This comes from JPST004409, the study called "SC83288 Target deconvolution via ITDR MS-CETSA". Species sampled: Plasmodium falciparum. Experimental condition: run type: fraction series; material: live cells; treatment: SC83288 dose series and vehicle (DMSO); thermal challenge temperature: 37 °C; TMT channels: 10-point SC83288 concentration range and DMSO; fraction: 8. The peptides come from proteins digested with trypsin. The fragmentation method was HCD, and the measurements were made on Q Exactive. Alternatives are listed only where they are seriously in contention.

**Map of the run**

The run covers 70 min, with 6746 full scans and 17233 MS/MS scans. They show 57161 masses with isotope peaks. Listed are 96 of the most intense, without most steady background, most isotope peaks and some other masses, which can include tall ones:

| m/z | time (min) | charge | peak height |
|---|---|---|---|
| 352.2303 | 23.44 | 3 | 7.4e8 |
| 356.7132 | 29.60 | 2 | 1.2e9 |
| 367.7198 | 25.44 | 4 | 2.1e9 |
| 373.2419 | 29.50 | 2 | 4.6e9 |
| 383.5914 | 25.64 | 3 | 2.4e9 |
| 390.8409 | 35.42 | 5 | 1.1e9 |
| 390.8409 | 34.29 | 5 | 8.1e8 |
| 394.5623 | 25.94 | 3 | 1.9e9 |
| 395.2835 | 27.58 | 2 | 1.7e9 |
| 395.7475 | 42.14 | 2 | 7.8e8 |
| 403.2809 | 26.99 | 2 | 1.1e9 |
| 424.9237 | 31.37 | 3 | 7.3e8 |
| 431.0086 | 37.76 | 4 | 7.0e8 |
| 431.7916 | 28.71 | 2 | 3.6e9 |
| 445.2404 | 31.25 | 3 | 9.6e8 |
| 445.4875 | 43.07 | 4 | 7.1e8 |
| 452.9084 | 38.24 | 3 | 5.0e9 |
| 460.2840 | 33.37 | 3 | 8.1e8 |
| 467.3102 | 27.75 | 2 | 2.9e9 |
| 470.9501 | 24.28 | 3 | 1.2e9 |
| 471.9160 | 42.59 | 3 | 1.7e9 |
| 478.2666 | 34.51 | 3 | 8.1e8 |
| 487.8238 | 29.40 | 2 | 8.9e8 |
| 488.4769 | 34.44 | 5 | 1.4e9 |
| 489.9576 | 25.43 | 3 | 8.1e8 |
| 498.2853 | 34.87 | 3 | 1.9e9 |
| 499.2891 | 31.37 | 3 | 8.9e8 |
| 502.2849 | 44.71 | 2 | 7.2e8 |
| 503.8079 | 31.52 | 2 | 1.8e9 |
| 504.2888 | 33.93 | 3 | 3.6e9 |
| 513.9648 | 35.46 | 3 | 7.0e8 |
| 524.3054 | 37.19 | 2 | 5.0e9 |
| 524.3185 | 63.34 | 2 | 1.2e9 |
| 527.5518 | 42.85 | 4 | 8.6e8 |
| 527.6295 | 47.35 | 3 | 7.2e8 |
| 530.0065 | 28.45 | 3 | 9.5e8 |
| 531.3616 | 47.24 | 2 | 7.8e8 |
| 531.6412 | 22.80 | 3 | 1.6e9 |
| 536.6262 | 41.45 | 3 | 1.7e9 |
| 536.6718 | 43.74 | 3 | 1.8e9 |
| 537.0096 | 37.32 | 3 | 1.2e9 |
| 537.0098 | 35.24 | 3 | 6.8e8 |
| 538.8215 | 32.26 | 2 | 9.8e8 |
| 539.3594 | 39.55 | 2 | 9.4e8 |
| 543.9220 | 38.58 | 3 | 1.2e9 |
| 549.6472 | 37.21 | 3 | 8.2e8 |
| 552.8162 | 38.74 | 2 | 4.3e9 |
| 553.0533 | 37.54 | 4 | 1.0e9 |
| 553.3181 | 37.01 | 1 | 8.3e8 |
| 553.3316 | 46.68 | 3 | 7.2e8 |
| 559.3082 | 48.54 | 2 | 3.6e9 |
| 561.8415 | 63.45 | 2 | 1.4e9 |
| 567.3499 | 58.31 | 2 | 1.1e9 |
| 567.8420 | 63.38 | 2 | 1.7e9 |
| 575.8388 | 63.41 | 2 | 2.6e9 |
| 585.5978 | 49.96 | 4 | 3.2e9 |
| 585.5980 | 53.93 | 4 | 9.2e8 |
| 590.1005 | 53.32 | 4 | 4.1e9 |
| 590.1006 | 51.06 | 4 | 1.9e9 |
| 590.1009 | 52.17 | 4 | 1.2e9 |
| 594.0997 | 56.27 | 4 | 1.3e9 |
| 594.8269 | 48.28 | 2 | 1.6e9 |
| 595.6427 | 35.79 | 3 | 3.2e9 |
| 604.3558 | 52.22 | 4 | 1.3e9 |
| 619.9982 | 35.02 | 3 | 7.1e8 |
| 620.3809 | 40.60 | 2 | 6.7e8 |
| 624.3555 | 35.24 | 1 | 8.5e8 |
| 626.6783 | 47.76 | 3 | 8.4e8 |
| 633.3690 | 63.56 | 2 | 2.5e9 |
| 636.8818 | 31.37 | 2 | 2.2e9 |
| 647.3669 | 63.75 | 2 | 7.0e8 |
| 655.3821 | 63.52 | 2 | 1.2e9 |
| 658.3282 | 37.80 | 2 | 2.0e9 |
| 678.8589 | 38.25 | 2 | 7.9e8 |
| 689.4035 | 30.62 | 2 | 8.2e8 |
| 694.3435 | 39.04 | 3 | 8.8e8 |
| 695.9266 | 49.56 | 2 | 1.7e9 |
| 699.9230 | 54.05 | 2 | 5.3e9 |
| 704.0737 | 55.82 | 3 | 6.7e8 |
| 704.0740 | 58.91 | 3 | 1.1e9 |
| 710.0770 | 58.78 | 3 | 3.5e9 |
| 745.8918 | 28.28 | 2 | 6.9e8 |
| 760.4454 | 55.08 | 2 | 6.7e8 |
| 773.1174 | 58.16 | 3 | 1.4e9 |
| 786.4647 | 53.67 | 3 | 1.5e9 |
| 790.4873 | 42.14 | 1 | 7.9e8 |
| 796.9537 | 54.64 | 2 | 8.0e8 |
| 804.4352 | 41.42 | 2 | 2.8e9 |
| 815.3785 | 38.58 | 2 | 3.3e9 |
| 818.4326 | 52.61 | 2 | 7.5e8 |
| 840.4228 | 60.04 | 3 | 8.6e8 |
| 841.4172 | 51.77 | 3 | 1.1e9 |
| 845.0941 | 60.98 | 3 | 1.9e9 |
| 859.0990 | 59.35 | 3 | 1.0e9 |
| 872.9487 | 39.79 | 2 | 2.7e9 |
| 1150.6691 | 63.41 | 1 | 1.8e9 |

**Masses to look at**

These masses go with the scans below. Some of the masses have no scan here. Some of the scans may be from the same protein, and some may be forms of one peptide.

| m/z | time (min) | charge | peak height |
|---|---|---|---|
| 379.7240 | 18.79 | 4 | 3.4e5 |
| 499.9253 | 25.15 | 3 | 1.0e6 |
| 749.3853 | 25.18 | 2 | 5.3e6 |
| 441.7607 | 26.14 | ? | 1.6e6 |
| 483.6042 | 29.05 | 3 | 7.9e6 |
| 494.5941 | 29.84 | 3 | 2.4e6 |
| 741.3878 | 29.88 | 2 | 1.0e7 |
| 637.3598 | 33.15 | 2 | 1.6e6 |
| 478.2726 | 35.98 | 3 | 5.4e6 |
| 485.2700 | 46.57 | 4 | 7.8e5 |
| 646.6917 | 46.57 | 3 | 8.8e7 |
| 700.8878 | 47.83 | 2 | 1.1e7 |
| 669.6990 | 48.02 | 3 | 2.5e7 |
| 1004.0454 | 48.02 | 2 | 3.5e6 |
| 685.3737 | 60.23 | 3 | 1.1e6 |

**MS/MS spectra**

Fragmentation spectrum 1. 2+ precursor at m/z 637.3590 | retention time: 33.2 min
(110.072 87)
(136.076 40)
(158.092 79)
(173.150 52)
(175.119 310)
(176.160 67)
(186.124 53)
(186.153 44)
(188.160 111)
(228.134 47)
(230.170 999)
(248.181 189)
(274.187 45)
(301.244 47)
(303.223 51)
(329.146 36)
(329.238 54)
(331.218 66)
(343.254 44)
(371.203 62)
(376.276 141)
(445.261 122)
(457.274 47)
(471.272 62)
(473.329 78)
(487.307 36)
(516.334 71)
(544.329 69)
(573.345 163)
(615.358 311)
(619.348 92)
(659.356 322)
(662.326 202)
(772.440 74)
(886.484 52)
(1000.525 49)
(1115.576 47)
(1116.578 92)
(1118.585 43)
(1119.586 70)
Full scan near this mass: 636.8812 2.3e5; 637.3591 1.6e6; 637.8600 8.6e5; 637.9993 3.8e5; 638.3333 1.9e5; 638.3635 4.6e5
First choice: (+229.16)-TNVDLNNVR
Confidence: confident, 99%
Source protein: T-complex protein 1 subunit delta (PF3D7_1357800, C0H5I7)
Peaks accounted for:
(110.072 87) unassigned
(136.076 40) unassigned
(158.092 79) y_1-NH3
(173.150 52) unassigned
(175.119 310) y_1
(176.160 67) unassigned
(186.124 53) unassigned
(186.153 44) unassigned
(188.160 111) unassigned
(228.134 47) unassigned
(230.170 999) tag ion
(248.181 189) unassigned
(274.187 45) y_2
(301.244 47) unassigned
(303.223 51) a_1
(329.146 36) NVD internal
(329.238 54) unassigned
(331.218 66) b_1
(343.254 44) unassigned
(371.203 62) y_3-NH3
(376.276 141) unassigned
(445.261 122) b_2
(457.274 47) unassigned
(471.272 62) unassigned
(473.329 78) unassigned
(487.307 36) unassigned
(516.334 71) a_3
(544.329 69) b_3
(573.345 163) unassigned
(615.358 311) y_5
(619.348 92) unassigned
(659.356 322) b_4
(662.326 202) unassigned
(772.440 74) b_5
(886.484 52) b_6
(1000.525 49) b_7
(1115.576 47) unassigned
(1116.578 92) unassigned
(1118.585 43) unassigned
(1119.586 70) unassigned

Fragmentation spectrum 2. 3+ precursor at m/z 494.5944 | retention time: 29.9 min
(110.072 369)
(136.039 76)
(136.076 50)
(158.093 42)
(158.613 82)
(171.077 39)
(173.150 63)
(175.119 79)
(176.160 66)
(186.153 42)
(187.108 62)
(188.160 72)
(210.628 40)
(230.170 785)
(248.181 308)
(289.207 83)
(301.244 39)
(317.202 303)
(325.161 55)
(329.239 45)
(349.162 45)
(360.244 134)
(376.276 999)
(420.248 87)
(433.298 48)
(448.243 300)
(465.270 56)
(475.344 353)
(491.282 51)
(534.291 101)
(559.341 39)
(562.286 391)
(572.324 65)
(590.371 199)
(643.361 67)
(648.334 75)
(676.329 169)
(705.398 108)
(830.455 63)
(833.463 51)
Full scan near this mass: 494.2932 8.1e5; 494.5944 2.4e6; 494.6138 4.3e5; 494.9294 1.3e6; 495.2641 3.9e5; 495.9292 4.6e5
First choice: (+229.16)-SMNNTDDVK(+229.16)
Confidence: confident, 99%
Source protein: glutamate--tRNA ligase (PF3D7_1349200, Q8IDK7)
Peaks accounted for:
(110.072 369) unassigned
(136.039 76) unassigned
(136.076 50) unassigned
(158.093 42) unassigned
(158.613 82) unassigned
(171.077 39) unassigned
(173.150 63) unassigned
(175.119 79) unassigned
(176.160 66) unassigned
(186.153 42) unassigned
(187.108 62) unassigned
(188.160 72) unassigned
(210.628 40) unassigned
(230.170 785) tag ion
(248.181 308) unassigned
(289.207 83) a_1
(301.244 39) unassigned
(317.202 303) b_1
(325.161 55) unassigned
(329.239 45) unassigned
(349.162 45) unassigned
(360.244 134) unassigned
(376.276 999) y_1
(420.248 87) a_2
(433.298 48) unassigned
(448.243 300) b_2
(465.270 56) unassigned
(475.344 353) y_2
(491.282 51) unassigned
(534.291 101) a_3
(559.341 39) unassigned
(562.286 391) b_3
(572.324 65) unassigned
(590.371 199) y_3
(643.361 67) unassigned
(648.334 75) a_4
(676.329 169) b_4
(705.398 108) y_4
(830.455 63) unassigned
(833.463 51) unassigned

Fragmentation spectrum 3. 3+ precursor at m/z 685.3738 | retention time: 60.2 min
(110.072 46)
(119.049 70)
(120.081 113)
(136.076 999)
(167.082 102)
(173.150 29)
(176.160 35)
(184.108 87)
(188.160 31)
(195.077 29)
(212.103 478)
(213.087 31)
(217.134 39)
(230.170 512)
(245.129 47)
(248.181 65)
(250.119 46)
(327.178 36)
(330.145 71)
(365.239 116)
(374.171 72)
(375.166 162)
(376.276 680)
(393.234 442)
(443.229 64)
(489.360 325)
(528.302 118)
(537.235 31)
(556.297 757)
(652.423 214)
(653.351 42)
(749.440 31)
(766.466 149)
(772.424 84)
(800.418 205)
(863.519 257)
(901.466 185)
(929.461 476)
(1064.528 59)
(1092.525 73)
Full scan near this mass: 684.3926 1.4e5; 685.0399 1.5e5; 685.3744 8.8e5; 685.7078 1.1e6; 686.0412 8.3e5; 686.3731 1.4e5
First choice: (+229.16)-YYPFEYVPNYIK(+229.16)
Confidence: confident, 99%
Source protein: Serine/threonine protein phosphatase CPPED1, putative (PF3D7_1403900, Q8IM55)
Peaks accounted for:
(110.072 46) unassigned
(119.049 70) unassigned
(120.081 113) immonium F
(136.076 999) immonium Y
(167.082 102) unassigned
(173.150 29) unassigned
(176.160 35) unassigned
(184.108 87) PN-CO internal
(188.160 31) unassigned
(195.077 29) unassigned
(212.103 478) PN internal
(213.087 31) unassigned
(217.134 39) PF-CO internal
(230.170 512) tag ion
(245.129 47) PF internal
(248.181 65) unassigned
(250.119 46) unassigned
(327.178 36) unassigned
(330.145 71) unassigned
(365.239 116) a_1
(374.171 72) PFE internal
(375.166 162) PNY internal
(376.276 680) y_1
(393.234 442) b_1
(443.229 64) unassigned
(489.360 325) y_2
(528.302 118) a_2
(537.235 31) YPFE internal
(556.297 757) b_2
(652.423 214) y_3
(653.351 42) b_3
(749.440 31) y_4-NH3
(766.466 149) y_4
(772.424 84) a_4
(800.418 205) b_4
(863.519 257) y_5
(901.466 185) a_5
(929.461 476) b_5
(1064.528 59) a_6
(1092.525 73) b_6

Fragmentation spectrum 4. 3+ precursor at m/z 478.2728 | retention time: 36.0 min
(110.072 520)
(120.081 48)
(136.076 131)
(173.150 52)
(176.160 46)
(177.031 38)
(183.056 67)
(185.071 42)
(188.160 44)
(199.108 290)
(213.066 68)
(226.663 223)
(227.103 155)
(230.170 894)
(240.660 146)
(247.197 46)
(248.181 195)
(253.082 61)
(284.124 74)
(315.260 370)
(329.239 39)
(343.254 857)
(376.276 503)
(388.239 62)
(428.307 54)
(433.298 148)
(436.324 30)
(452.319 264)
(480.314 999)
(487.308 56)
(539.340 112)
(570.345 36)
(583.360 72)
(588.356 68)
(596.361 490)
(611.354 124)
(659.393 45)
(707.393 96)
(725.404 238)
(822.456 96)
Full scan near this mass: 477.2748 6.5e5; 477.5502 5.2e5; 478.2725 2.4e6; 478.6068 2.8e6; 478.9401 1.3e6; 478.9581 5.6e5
First choice: (+229.16)-IHMPEGYK(+229.16)
Confidence: confident, 99%
Source protein: 26S proteasome regulatory subunit RPN13, putative (PF3D7_1414000, Q8ILV5)
Peaks accounted for:
(110.072 520) immonium H
(120.081 48) unassigned
(136.076 131) immonium Y
(173.150 52) unassigned
(176.160 46) unassigned
(177.031 38) unassigned
(183.056 67) unassigned
(185.071 42) unassigned
(188.160 44) unassigned
(199.108 290) PE-CO internal
(213.066 68) unassigned
(226.663 223) unassigned
(227.103 155) PE internal
(230.170 894) tag ion
(240.660 146) b_2(2+)
(247.197 46) unassigned
(248.181 195) unassigned
(253.082 61) unassigned
(284.124 74) PEG internal
(315.260 370) a_1
(329.239 39) unassigned
(343.254 857) b_1
(376.276 503) y_1
(388.239 62) unassigned
(428.307 54) unassigned
(433.298 148) unassigned
(436.324 30) unassigned
(452.319 264) a_2
(480.314 999) b_2
(487.308 56) unassigned
(539.340 112) y_2
(570.345 36) unassigned
(583.360 72) a_3
(588.356 68) unassigned
(596.361 490) y_3
(611.354 124) b_3
(659.393 45) unassigned
(707.393 96) y_4-H2O
(725.404 238) y_4
(822.456 96) y_5

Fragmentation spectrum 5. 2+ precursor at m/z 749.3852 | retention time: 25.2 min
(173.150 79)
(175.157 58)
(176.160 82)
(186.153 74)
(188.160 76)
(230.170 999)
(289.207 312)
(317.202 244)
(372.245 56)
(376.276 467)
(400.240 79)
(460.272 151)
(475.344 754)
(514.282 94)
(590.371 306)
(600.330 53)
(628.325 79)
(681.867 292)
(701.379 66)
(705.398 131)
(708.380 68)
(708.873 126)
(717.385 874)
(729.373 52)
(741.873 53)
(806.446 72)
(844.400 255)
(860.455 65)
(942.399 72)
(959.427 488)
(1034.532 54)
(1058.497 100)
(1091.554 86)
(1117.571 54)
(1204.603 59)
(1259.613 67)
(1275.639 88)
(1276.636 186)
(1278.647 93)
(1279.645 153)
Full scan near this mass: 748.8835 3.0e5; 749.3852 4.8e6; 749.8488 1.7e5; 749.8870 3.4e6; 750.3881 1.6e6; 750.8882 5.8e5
Against scan 2, this peptide measures about 15.99 Da heavier. The peaks in common include scan 2's b_1, y_1, y_2, y_3 and y_4.
First choice: (+229.16)-SM(+15.99)NNTDDVK(+229.16)
Confidence: confident, 99%
Source protein: glutamate--tRNA ligase (PF3D7_1349200, Q8IDK7)
Peaks accounted for:
(173.150 79) unassigned
(175.157 58) unassigned
(176.160 82) unassigned
(186.153 74) unassigned
(188.160 76) unassigned
(230.170 999) tag ion
(289.207 312) a_1
(317.202 244) b_1
(372.245 56) unassigned
(376.276 467) y_1
(400.240 79) b_2-CH4SO
(460.272 151) unassigned
(475.344 754) y_2
(514.282 94) b_3-CH4SO
(590.371 306) y_3
(600.330 53) unassigned
(628.325 79) b_4-CH4SO
(681.867 292) unassigned
(701.379 66) unassigned
(705.398 131) y_4
(708.380 68) unassigned
(708.873 126) unassigned
(717.385 874) precursor-CH4SO(2+)
(729.373 52) b_5-CH4SO
(741.873 53) unassigned
(806.446 72) y_5
(844.400 255) b_6-CH4SO
(860.455 65) unassigned
(942.399 72) unassigned
(959.427 488) b_7-CH4SO
(1034.532 54) y_7
(1058.497 100) b_8-CH4SO
(1091.554 86) unassigned
(1117.571 54) y_8-CH4SO
(1204.603 59) unassigned
(1259.613 67) unassigned
(1275.639 88) unassigned
(1276.636 186) unassigned
(1278.647 93) unassigned
(1279.645 153) unassigned

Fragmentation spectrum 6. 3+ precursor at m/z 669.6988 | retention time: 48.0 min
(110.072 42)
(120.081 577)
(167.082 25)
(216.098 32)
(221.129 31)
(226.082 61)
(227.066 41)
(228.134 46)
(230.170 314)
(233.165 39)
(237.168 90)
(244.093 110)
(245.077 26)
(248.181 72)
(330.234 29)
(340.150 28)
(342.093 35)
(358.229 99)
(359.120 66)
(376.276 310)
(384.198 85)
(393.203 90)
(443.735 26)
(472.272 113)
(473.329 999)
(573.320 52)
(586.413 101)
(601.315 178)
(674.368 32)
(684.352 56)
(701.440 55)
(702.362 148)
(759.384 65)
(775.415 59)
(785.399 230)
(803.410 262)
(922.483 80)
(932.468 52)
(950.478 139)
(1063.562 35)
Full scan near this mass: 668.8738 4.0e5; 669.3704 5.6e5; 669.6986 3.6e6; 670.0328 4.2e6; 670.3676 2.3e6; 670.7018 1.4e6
First choice: (+229.16)-QNETTFLNEDLPK(+229.16)
Confidence: confident, 99%
Source protein: Glutathione S-transferase (GST, Q8ILQ7)
Peaks accounted for:
(110.072 42) unassigned
(120.081 577) immonium F
(167.082 25) unassigned
(216.098 32) NE-CO internal
(221.129 31) unassigned
(226.082 61) NE-H2O internal
(227.066 41) ED-H2O internal
(228.134 46) LN internal
(230.170 314) tag ion
(233.165 39) unassigned
(237.168 90) y_2(2+)
(244.093 110) NE internal
(245.077 26) ED internal
(248.181 72) unassigned
(330.234 29) a_1
(340.150 28) unassigned
(342.093 35) unassigned
(358.229 99) b_1
(359.120 66) NED internal
(376.276 310) y_1
(384.198 85) unassigned
(393.203 90) unassigned
(443.735 26) unassigned
(472.272 113) b_2
(473.329 999) y_2
(573.320 52) a_3
(586.413 101) y_3
(601.315 178) b_3
(674.368 32) a_4
(684.352 56) b_4-H2O
(701.440 55) y_4
(702.362 148) b_4
(759.384 65) unassigned
(775.415 59) a_5
(785.399 230) b_5-H2O
(803.410 262) b_5
(922.483 80) a_6
(932.468 52) b_6-H2O
(950.478 139) b_6
(1063.562 35) b_7

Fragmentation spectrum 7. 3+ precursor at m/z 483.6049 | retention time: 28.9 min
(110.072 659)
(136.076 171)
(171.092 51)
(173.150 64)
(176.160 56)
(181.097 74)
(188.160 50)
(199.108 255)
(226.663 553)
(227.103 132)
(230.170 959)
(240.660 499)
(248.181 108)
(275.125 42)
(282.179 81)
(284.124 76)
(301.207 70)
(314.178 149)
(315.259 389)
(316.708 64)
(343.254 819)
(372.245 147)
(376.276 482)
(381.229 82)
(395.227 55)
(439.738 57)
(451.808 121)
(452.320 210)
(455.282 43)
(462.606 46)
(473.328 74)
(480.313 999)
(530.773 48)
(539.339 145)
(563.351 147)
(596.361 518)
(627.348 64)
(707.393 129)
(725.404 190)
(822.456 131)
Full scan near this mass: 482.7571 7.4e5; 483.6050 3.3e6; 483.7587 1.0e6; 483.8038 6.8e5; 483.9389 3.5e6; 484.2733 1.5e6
Against scan 4, this peptide measures about 16.00 Da heavier. Recurring here: scan 4's b_1, b_2, b_2(2+), y_1, y_2, y_3, y_4 and y_5. Shifted by that mass: that scan's b_3 to 627.348.
First choice: (+229.16)-IHM(+15.99)PEGYK(+229.16)
Confidence: confident, 99%
Source protein: 26S proteasome regulatory subunit RPN13, putative (PF3D7_1414000, Q8ILV5)
Peaks accounted for:
(110.072 659) immonium H
(136.076 171) immonium Y
(171.092 51) unassigned
(173.150 64) unassigned
(176.160 56) unassigned
(181.097 74) unassigned
(188.160 50) unassigned
(199.108 255) PE-CO internal
(226.663 553) unassigned
(227.103 132) PE internal
(230.170 959) tag ion
(240.660 499) b_2(2+)
(248.181 108) unassigned
(275.125 42) unassigned
(282.179 81) unassigned
(284.124 76) PEG internal
(301.207 70) unassigned
(314.178 149) b_3(2+)
(315.259 389) a_1
(316.708 64) unassigned
(343.254 819) b_1
(372.245 147) unassigned
(376.276 482) y_1
(381.229 82) unassigned
(395.227 55) unassigned
(439.738 57) unassigned
(451.808 121) unassigned
(452.320 210) a_2
(455.282 43) unassigned
(462.606 46) unassigned
(473.328 74) unassigned
(480.313 999) b_2
(530.773 48) unassigned
(539.339 145) y_2
(563.351 147) b_3-CH4SO
(596.361 518) y_3
(627.348 64) b_3
(707.393 129) y_4-H2O
(725.404 190) y_4
(822.456 131) y_5

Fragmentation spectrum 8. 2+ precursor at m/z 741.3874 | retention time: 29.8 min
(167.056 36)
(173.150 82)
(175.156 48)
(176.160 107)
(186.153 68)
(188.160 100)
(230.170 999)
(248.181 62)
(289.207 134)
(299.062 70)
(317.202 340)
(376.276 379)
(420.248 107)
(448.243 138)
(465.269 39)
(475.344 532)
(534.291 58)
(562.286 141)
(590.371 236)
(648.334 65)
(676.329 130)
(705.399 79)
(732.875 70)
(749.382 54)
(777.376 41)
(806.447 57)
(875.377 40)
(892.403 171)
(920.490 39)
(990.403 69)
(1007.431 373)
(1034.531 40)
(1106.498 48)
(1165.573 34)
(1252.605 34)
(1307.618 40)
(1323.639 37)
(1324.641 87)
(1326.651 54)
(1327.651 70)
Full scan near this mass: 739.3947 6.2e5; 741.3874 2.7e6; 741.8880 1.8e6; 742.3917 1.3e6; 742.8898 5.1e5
The same neutral mass as scan 2, in a different charge state and at about the same time. Recurring here: that scan's b_1, b_2, b_3, b_4, y_1, y_2, y_3 and y_4.
First choice: (+229.16)-SMNNTDDVK(+229.16)
Confidence: confident, 99%
Source protein: glutamate--tRNA ligase (PF3D7_1349200, Q8IDK7)
Peaks accounted for:
(167.056 36) unassigned
(173.150 82) unassigned
(175.156 48) unassigned
(176.160 107) unassigned
(186.153 68) unassigned
(188.160 100) unassigned
(230.170 999) tag ion
(248.181 62) unassigned
(289.207 134) a_1
(299.062 70) unassigned
(317.202 340) b_1
(376.276 379) y_1
(420.248 107) a_2
(448.243 138) b_2
(465.269 39) unassigned
(475.344 532) y_2
(534.291 58) a_3
(562.286 141) b_3
(590.371 236) y_3
(648.334 65) a_4
(676.329 130) b_4
(705.399 79) y_4
(732.875 70) precursor-NH3(2+)
(749.382 54) a_5
(777.376 41) b_5
(806.447 57) y_5
(875.377 40) b_6-NH3
(892.403 171) b_6
(920.490 39) y_6
(990.403 69) b_7-NH3
(1007.431 373) b_7
(1034.531 40) y_7
(1106.498 48) b_8
(1165.573 34) y_8
(1252.605 34) unassigned
(1307.618 40) unassigned
(1323.639 37) unassigned
(1324.641 87) unassigned
(1326.651 54) unassigned
(1327.651 70) unassigned

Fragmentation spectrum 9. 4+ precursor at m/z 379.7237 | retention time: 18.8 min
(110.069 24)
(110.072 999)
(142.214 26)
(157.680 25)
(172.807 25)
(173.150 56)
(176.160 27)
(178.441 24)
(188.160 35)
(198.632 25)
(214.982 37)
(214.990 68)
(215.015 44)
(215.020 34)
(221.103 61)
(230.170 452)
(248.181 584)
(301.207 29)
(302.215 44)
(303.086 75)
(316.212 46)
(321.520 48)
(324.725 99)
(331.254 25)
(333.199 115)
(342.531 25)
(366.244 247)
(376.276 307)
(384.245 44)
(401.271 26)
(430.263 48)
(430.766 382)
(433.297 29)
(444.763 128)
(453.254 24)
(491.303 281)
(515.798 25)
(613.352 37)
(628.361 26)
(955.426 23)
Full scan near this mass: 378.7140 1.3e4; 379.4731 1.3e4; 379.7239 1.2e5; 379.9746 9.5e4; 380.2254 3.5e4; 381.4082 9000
First choice: unknown

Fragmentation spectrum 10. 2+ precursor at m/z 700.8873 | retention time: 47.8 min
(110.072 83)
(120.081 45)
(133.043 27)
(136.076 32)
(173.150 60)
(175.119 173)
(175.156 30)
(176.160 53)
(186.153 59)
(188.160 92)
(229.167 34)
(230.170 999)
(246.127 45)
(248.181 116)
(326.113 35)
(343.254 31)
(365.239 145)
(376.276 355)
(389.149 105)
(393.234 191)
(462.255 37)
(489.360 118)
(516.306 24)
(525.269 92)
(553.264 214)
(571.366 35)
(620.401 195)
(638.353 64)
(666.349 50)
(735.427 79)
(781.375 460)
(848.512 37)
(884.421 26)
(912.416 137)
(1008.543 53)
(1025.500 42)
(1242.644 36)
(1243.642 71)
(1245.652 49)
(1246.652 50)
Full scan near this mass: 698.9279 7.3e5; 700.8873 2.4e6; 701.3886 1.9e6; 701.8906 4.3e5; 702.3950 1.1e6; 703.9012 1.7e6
First choice: (+229.16)-YC(+57.02)IDMIK(+229.16)
Confidence: confident, 99%
Source protein: glutamate--tRNA ligase (PF3D7_1349200, Q8IDK7)
Peaks accounted for:
(110.072 83) unassigned
(120.081 45) unassigned
(133.043 27) immonium C(cam)
(136.076 32) immonium Y
(173.150 60) unassigned
(175.119 173) unassigned
(175.156 30) unassigned
(176.160 53) unassigned
(186.153 59) unassigned
(188.160 92) unassigned
(229.167 34) unassigned
(230.170 999) tag ion
(246.127 45) unassigned
(248.181 116) unassigned
(326.113 35) unassigned
(343.254 31) unassigned
(365.239 145) a_1
(376.276 355) y_1
(389.149 105) C(+57.02)ID internal
(393.234 191) b_1
(462.255 37) unassigned
(489.360 118) y_2
(516.306 24) unassigned
(525.269 92) a_2
(553.264 214) b_2
(571.366 35) unassigned
(620.401 195) y_3
(638.353 64) a_3
(666.349 50) b_3
(735.427 79) y_4
(781.375 460) b_4
(848.512 37) y_5
(884.421 26) a_5
(912.416 137) b_5
(1008.543 53) y_6
(1025.500 42) b_6
(1242.644 36) unassigned
(1243.642 71) unassigned
(1245.652 49) unassigned
(1246.652 50) unassigned

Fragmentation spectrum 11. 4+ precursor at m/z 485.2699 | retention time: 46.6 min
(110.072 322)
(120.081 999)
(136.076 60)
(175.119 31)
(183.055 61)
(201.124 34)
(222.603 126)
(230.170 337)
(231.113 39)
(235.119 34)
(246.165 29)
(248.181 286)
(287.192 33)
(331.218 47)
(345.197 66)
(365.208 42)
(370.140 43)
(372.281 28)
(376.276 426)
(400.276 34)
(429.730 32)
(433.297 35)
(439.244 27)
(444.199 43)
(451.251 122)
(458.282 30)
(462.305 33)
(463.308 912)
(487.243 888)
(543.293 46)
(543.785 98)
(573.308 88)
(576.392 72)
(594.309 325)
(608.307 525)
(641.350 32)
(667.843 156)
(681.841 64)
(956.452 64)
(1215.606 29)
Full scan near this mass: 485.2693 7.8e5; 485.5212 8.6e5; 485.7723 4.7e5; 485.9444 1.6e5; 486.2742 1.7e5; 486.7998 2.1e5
First choice: (+229.16)-DIDREDIEFISK(+229.16)
Confidence: confident, 99%
Source protein: T-complex protein 1 subunit delta (PF3D7_1357800, C0H5I7)
Peaks accounted for:
(110.072 322) unassigned
(120.081 999) immonium F
(136.076 60) unassigned
(175.119 31) unassigned
(183.055 61) unassigned
(201.124 34) IS internal
(222.603 126) unassigned
(230.170 337) tag ion
(231.113 39) unassigned
(235.119 34) unassigned
(246.165 29) unassigned
(248.181 286) unassigned
(287.192 33) unassigned
(331.218 47) unassigned
(345.197 66) b_1
(365.208 42) b_4(2+)
(370.140 43) unassigned
(372.281 28) unassigned
(376.276 426) y_1
(400.276 34) unassigned
(429.730 32) b_5(2+)
(433.297 35) unassigned
(439.244 27) unassigned
(444.199 43) unassigned
(451.251 122) unassigned
(458.282 30) b_2
(462.305 33) unassigned
(463.308 912) y_2
(487.243 888) b_6(2+)
(543.293 46) unassigned
(543.785 98) b_7(2+)
(573.308 88) b_3
(576.392 72) y_3
(594.309 325) unassigned
(608.307 525) b_8(2+)
(641.350 32) unassigned
(667.843 156) unassigned
(681.841 64) b_9(2+)
(956.452 64) b_6-NH3
(1215.606 29) b_8

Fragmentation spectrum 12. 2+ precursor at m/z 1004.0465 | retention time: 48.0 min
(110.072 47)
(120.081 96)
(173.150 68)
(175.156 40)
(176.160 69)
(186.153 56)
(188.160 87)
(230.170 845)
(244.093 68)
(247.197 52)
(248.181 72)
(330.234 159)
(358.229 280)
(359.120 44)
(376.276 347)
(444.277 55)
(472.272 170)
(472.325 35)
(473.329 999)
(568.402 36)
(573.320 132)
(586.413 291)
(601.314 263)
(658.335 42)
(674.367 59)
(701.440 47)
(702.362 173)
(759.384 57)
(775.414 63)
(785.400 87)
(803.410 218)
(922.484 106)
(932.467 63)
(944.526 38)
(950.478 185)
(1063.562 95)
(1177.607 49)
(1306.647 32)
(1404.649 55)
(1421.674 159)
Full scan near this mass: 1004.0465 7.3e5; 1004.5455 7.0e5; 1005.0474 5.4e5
Same neutral mass as scan 6, at another charge and at about the same time. Recurring here: that scan's b_4, b_5, b_6, b_7, y_1, y_2, y_3 and y_4.
First choice: (+229.16)-QNETTFLNEDLPK(+229.16)
Confidence: confident, 99%
Source protein: Glutathione S-transferase (GST, Q8ILQ7)
Peaks accounted for:
(110.072 47) unassigned
(120.081 96) immonium F
(173.150 68) unassigned
(175.156 40) unassigned
(176.160 69) unassigned
(186.153 56) unassigned
(188.160 87) unassigned
(230.170 845) tag ion
(244.093 68) NE internal
(247.197 52) unassigned
(248.181 72) unassigned
(330.234 159) a_1
(358.229 280) b_1
(359.120 44) NED internal
(376.276 347) y_1
(444.277 55) a_2
(472.272 170) b_2
(472.325 35) unassigned
(473.329 999) y_2
(568.402 36) y_3-H2O
(573.320 132) a_3
(586.413 291) y_3
(601.314 263) b_3
(658.335 42) unassigned
(674.367 59) a_4
(701.440 47) y_4
(702.362 173) b_4
(759.384 57) unassigned
(775.414 63) a_5
(785.400 87) b_5-H2O
(803.410 218) b_5
(922.484 106) a_6
(932.467 63) b_6-H2O
(944.526 38) y_6
(950.478 185) b_6
(1063.562 95) b_7
(1177.607 49) b_8
(1306.647 32) b_9
(1404.649 55) b_10-NH3
(1421.674 159) b_10

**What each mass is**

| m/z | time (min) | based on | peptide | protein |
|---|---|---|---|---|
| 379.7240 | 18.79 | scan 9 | unknown | - |
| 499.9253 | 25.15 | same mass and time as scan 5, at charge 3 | (+229.16)-SM(+15.99)NNTDDVK(+229.16) | glutamate--tRNA ligase (Q8IDK7) |
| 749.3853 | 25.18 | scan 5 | (+229.16)-SM(+15.99)NNTDDVK(+229.16) | glutamate--tRNA ligase (Q8IDK7) |
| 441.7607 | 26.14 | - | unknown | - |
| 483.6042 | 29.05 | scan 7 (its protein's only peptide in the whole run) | (+229.16)-IHM(+15.99)PEGYK(+229.16) | 26S proteasome regulatory subunit RPN13, putative (Q8ILV5) (rests on one peptide) |
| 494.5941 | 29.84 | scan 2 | (+229.16)-SMNNTDDVK(+229.16) | glutamate--tRNA ligase (Q8IDK7) |
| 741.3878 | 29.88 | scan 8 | (+229.16)-SMNNTDDVK(+229.16) | glutamate--tRNA ligase (Q8IDK7) |
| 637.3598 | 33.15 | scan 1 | (+229.16)-TNVDLNNVR | T-complex protein 1 subunit delta (C0H5I7) |
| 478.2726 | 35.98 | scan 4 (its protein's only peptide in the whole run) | (+229.16)-IHMPEGYK(+229.16) | 26S proteasome regulatory subunit RPN13, putative (Q8ILV5) (rests on one peptide) |
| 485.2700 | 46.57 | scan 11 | (+229.16)-DIDREDIEFISK(+229.16) | T-complex protein 1 subunit delta (C0H5I7) |
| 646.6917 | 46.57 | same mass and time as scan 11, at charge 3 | (+229.16)-DIDREDIEFISK(+229.16) | T-complex protein 1 subunit delta (C0H5I7) |
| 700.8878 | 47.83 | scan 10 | (+229.16)-YC(+57.02)IDMIK(+229.16) | glutamate--tRNA ligase (Q8IDK7) |
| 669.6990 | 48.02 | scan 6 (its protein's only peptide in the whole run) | (+229.16)-QNETTFLNEDLPK(+229.16) | GST (rests on one peptide) |
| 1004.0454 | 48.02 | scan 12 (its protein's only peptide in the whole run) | (+229.16)-QNETTFLNEDLPK(+229.16) | GST (rests on one peptide) |
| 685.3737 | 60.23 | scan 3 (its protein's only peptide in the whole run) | (+229.16)-YYPFEYVPNYIK(+229.16) | Serine/threonine protein phosphatase CPPED1, putative (Q8IM55) (rests on one peptide) |

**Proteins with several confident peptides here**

- Scans 1 and 11: 2 peptides of T-complex protein 1 subunit delta (PF3D7_1357800, C0H5I7). These scans cover residues 190-198 and 319-330 of its 529 residues.
- Scans 2, 5, 8 and 10: 2 peptides of glutamate--tRNA ligase (PF3D7_1349200, Q8IDK7). These scans cover residues 281-289 and 392-398 of its 863 residues.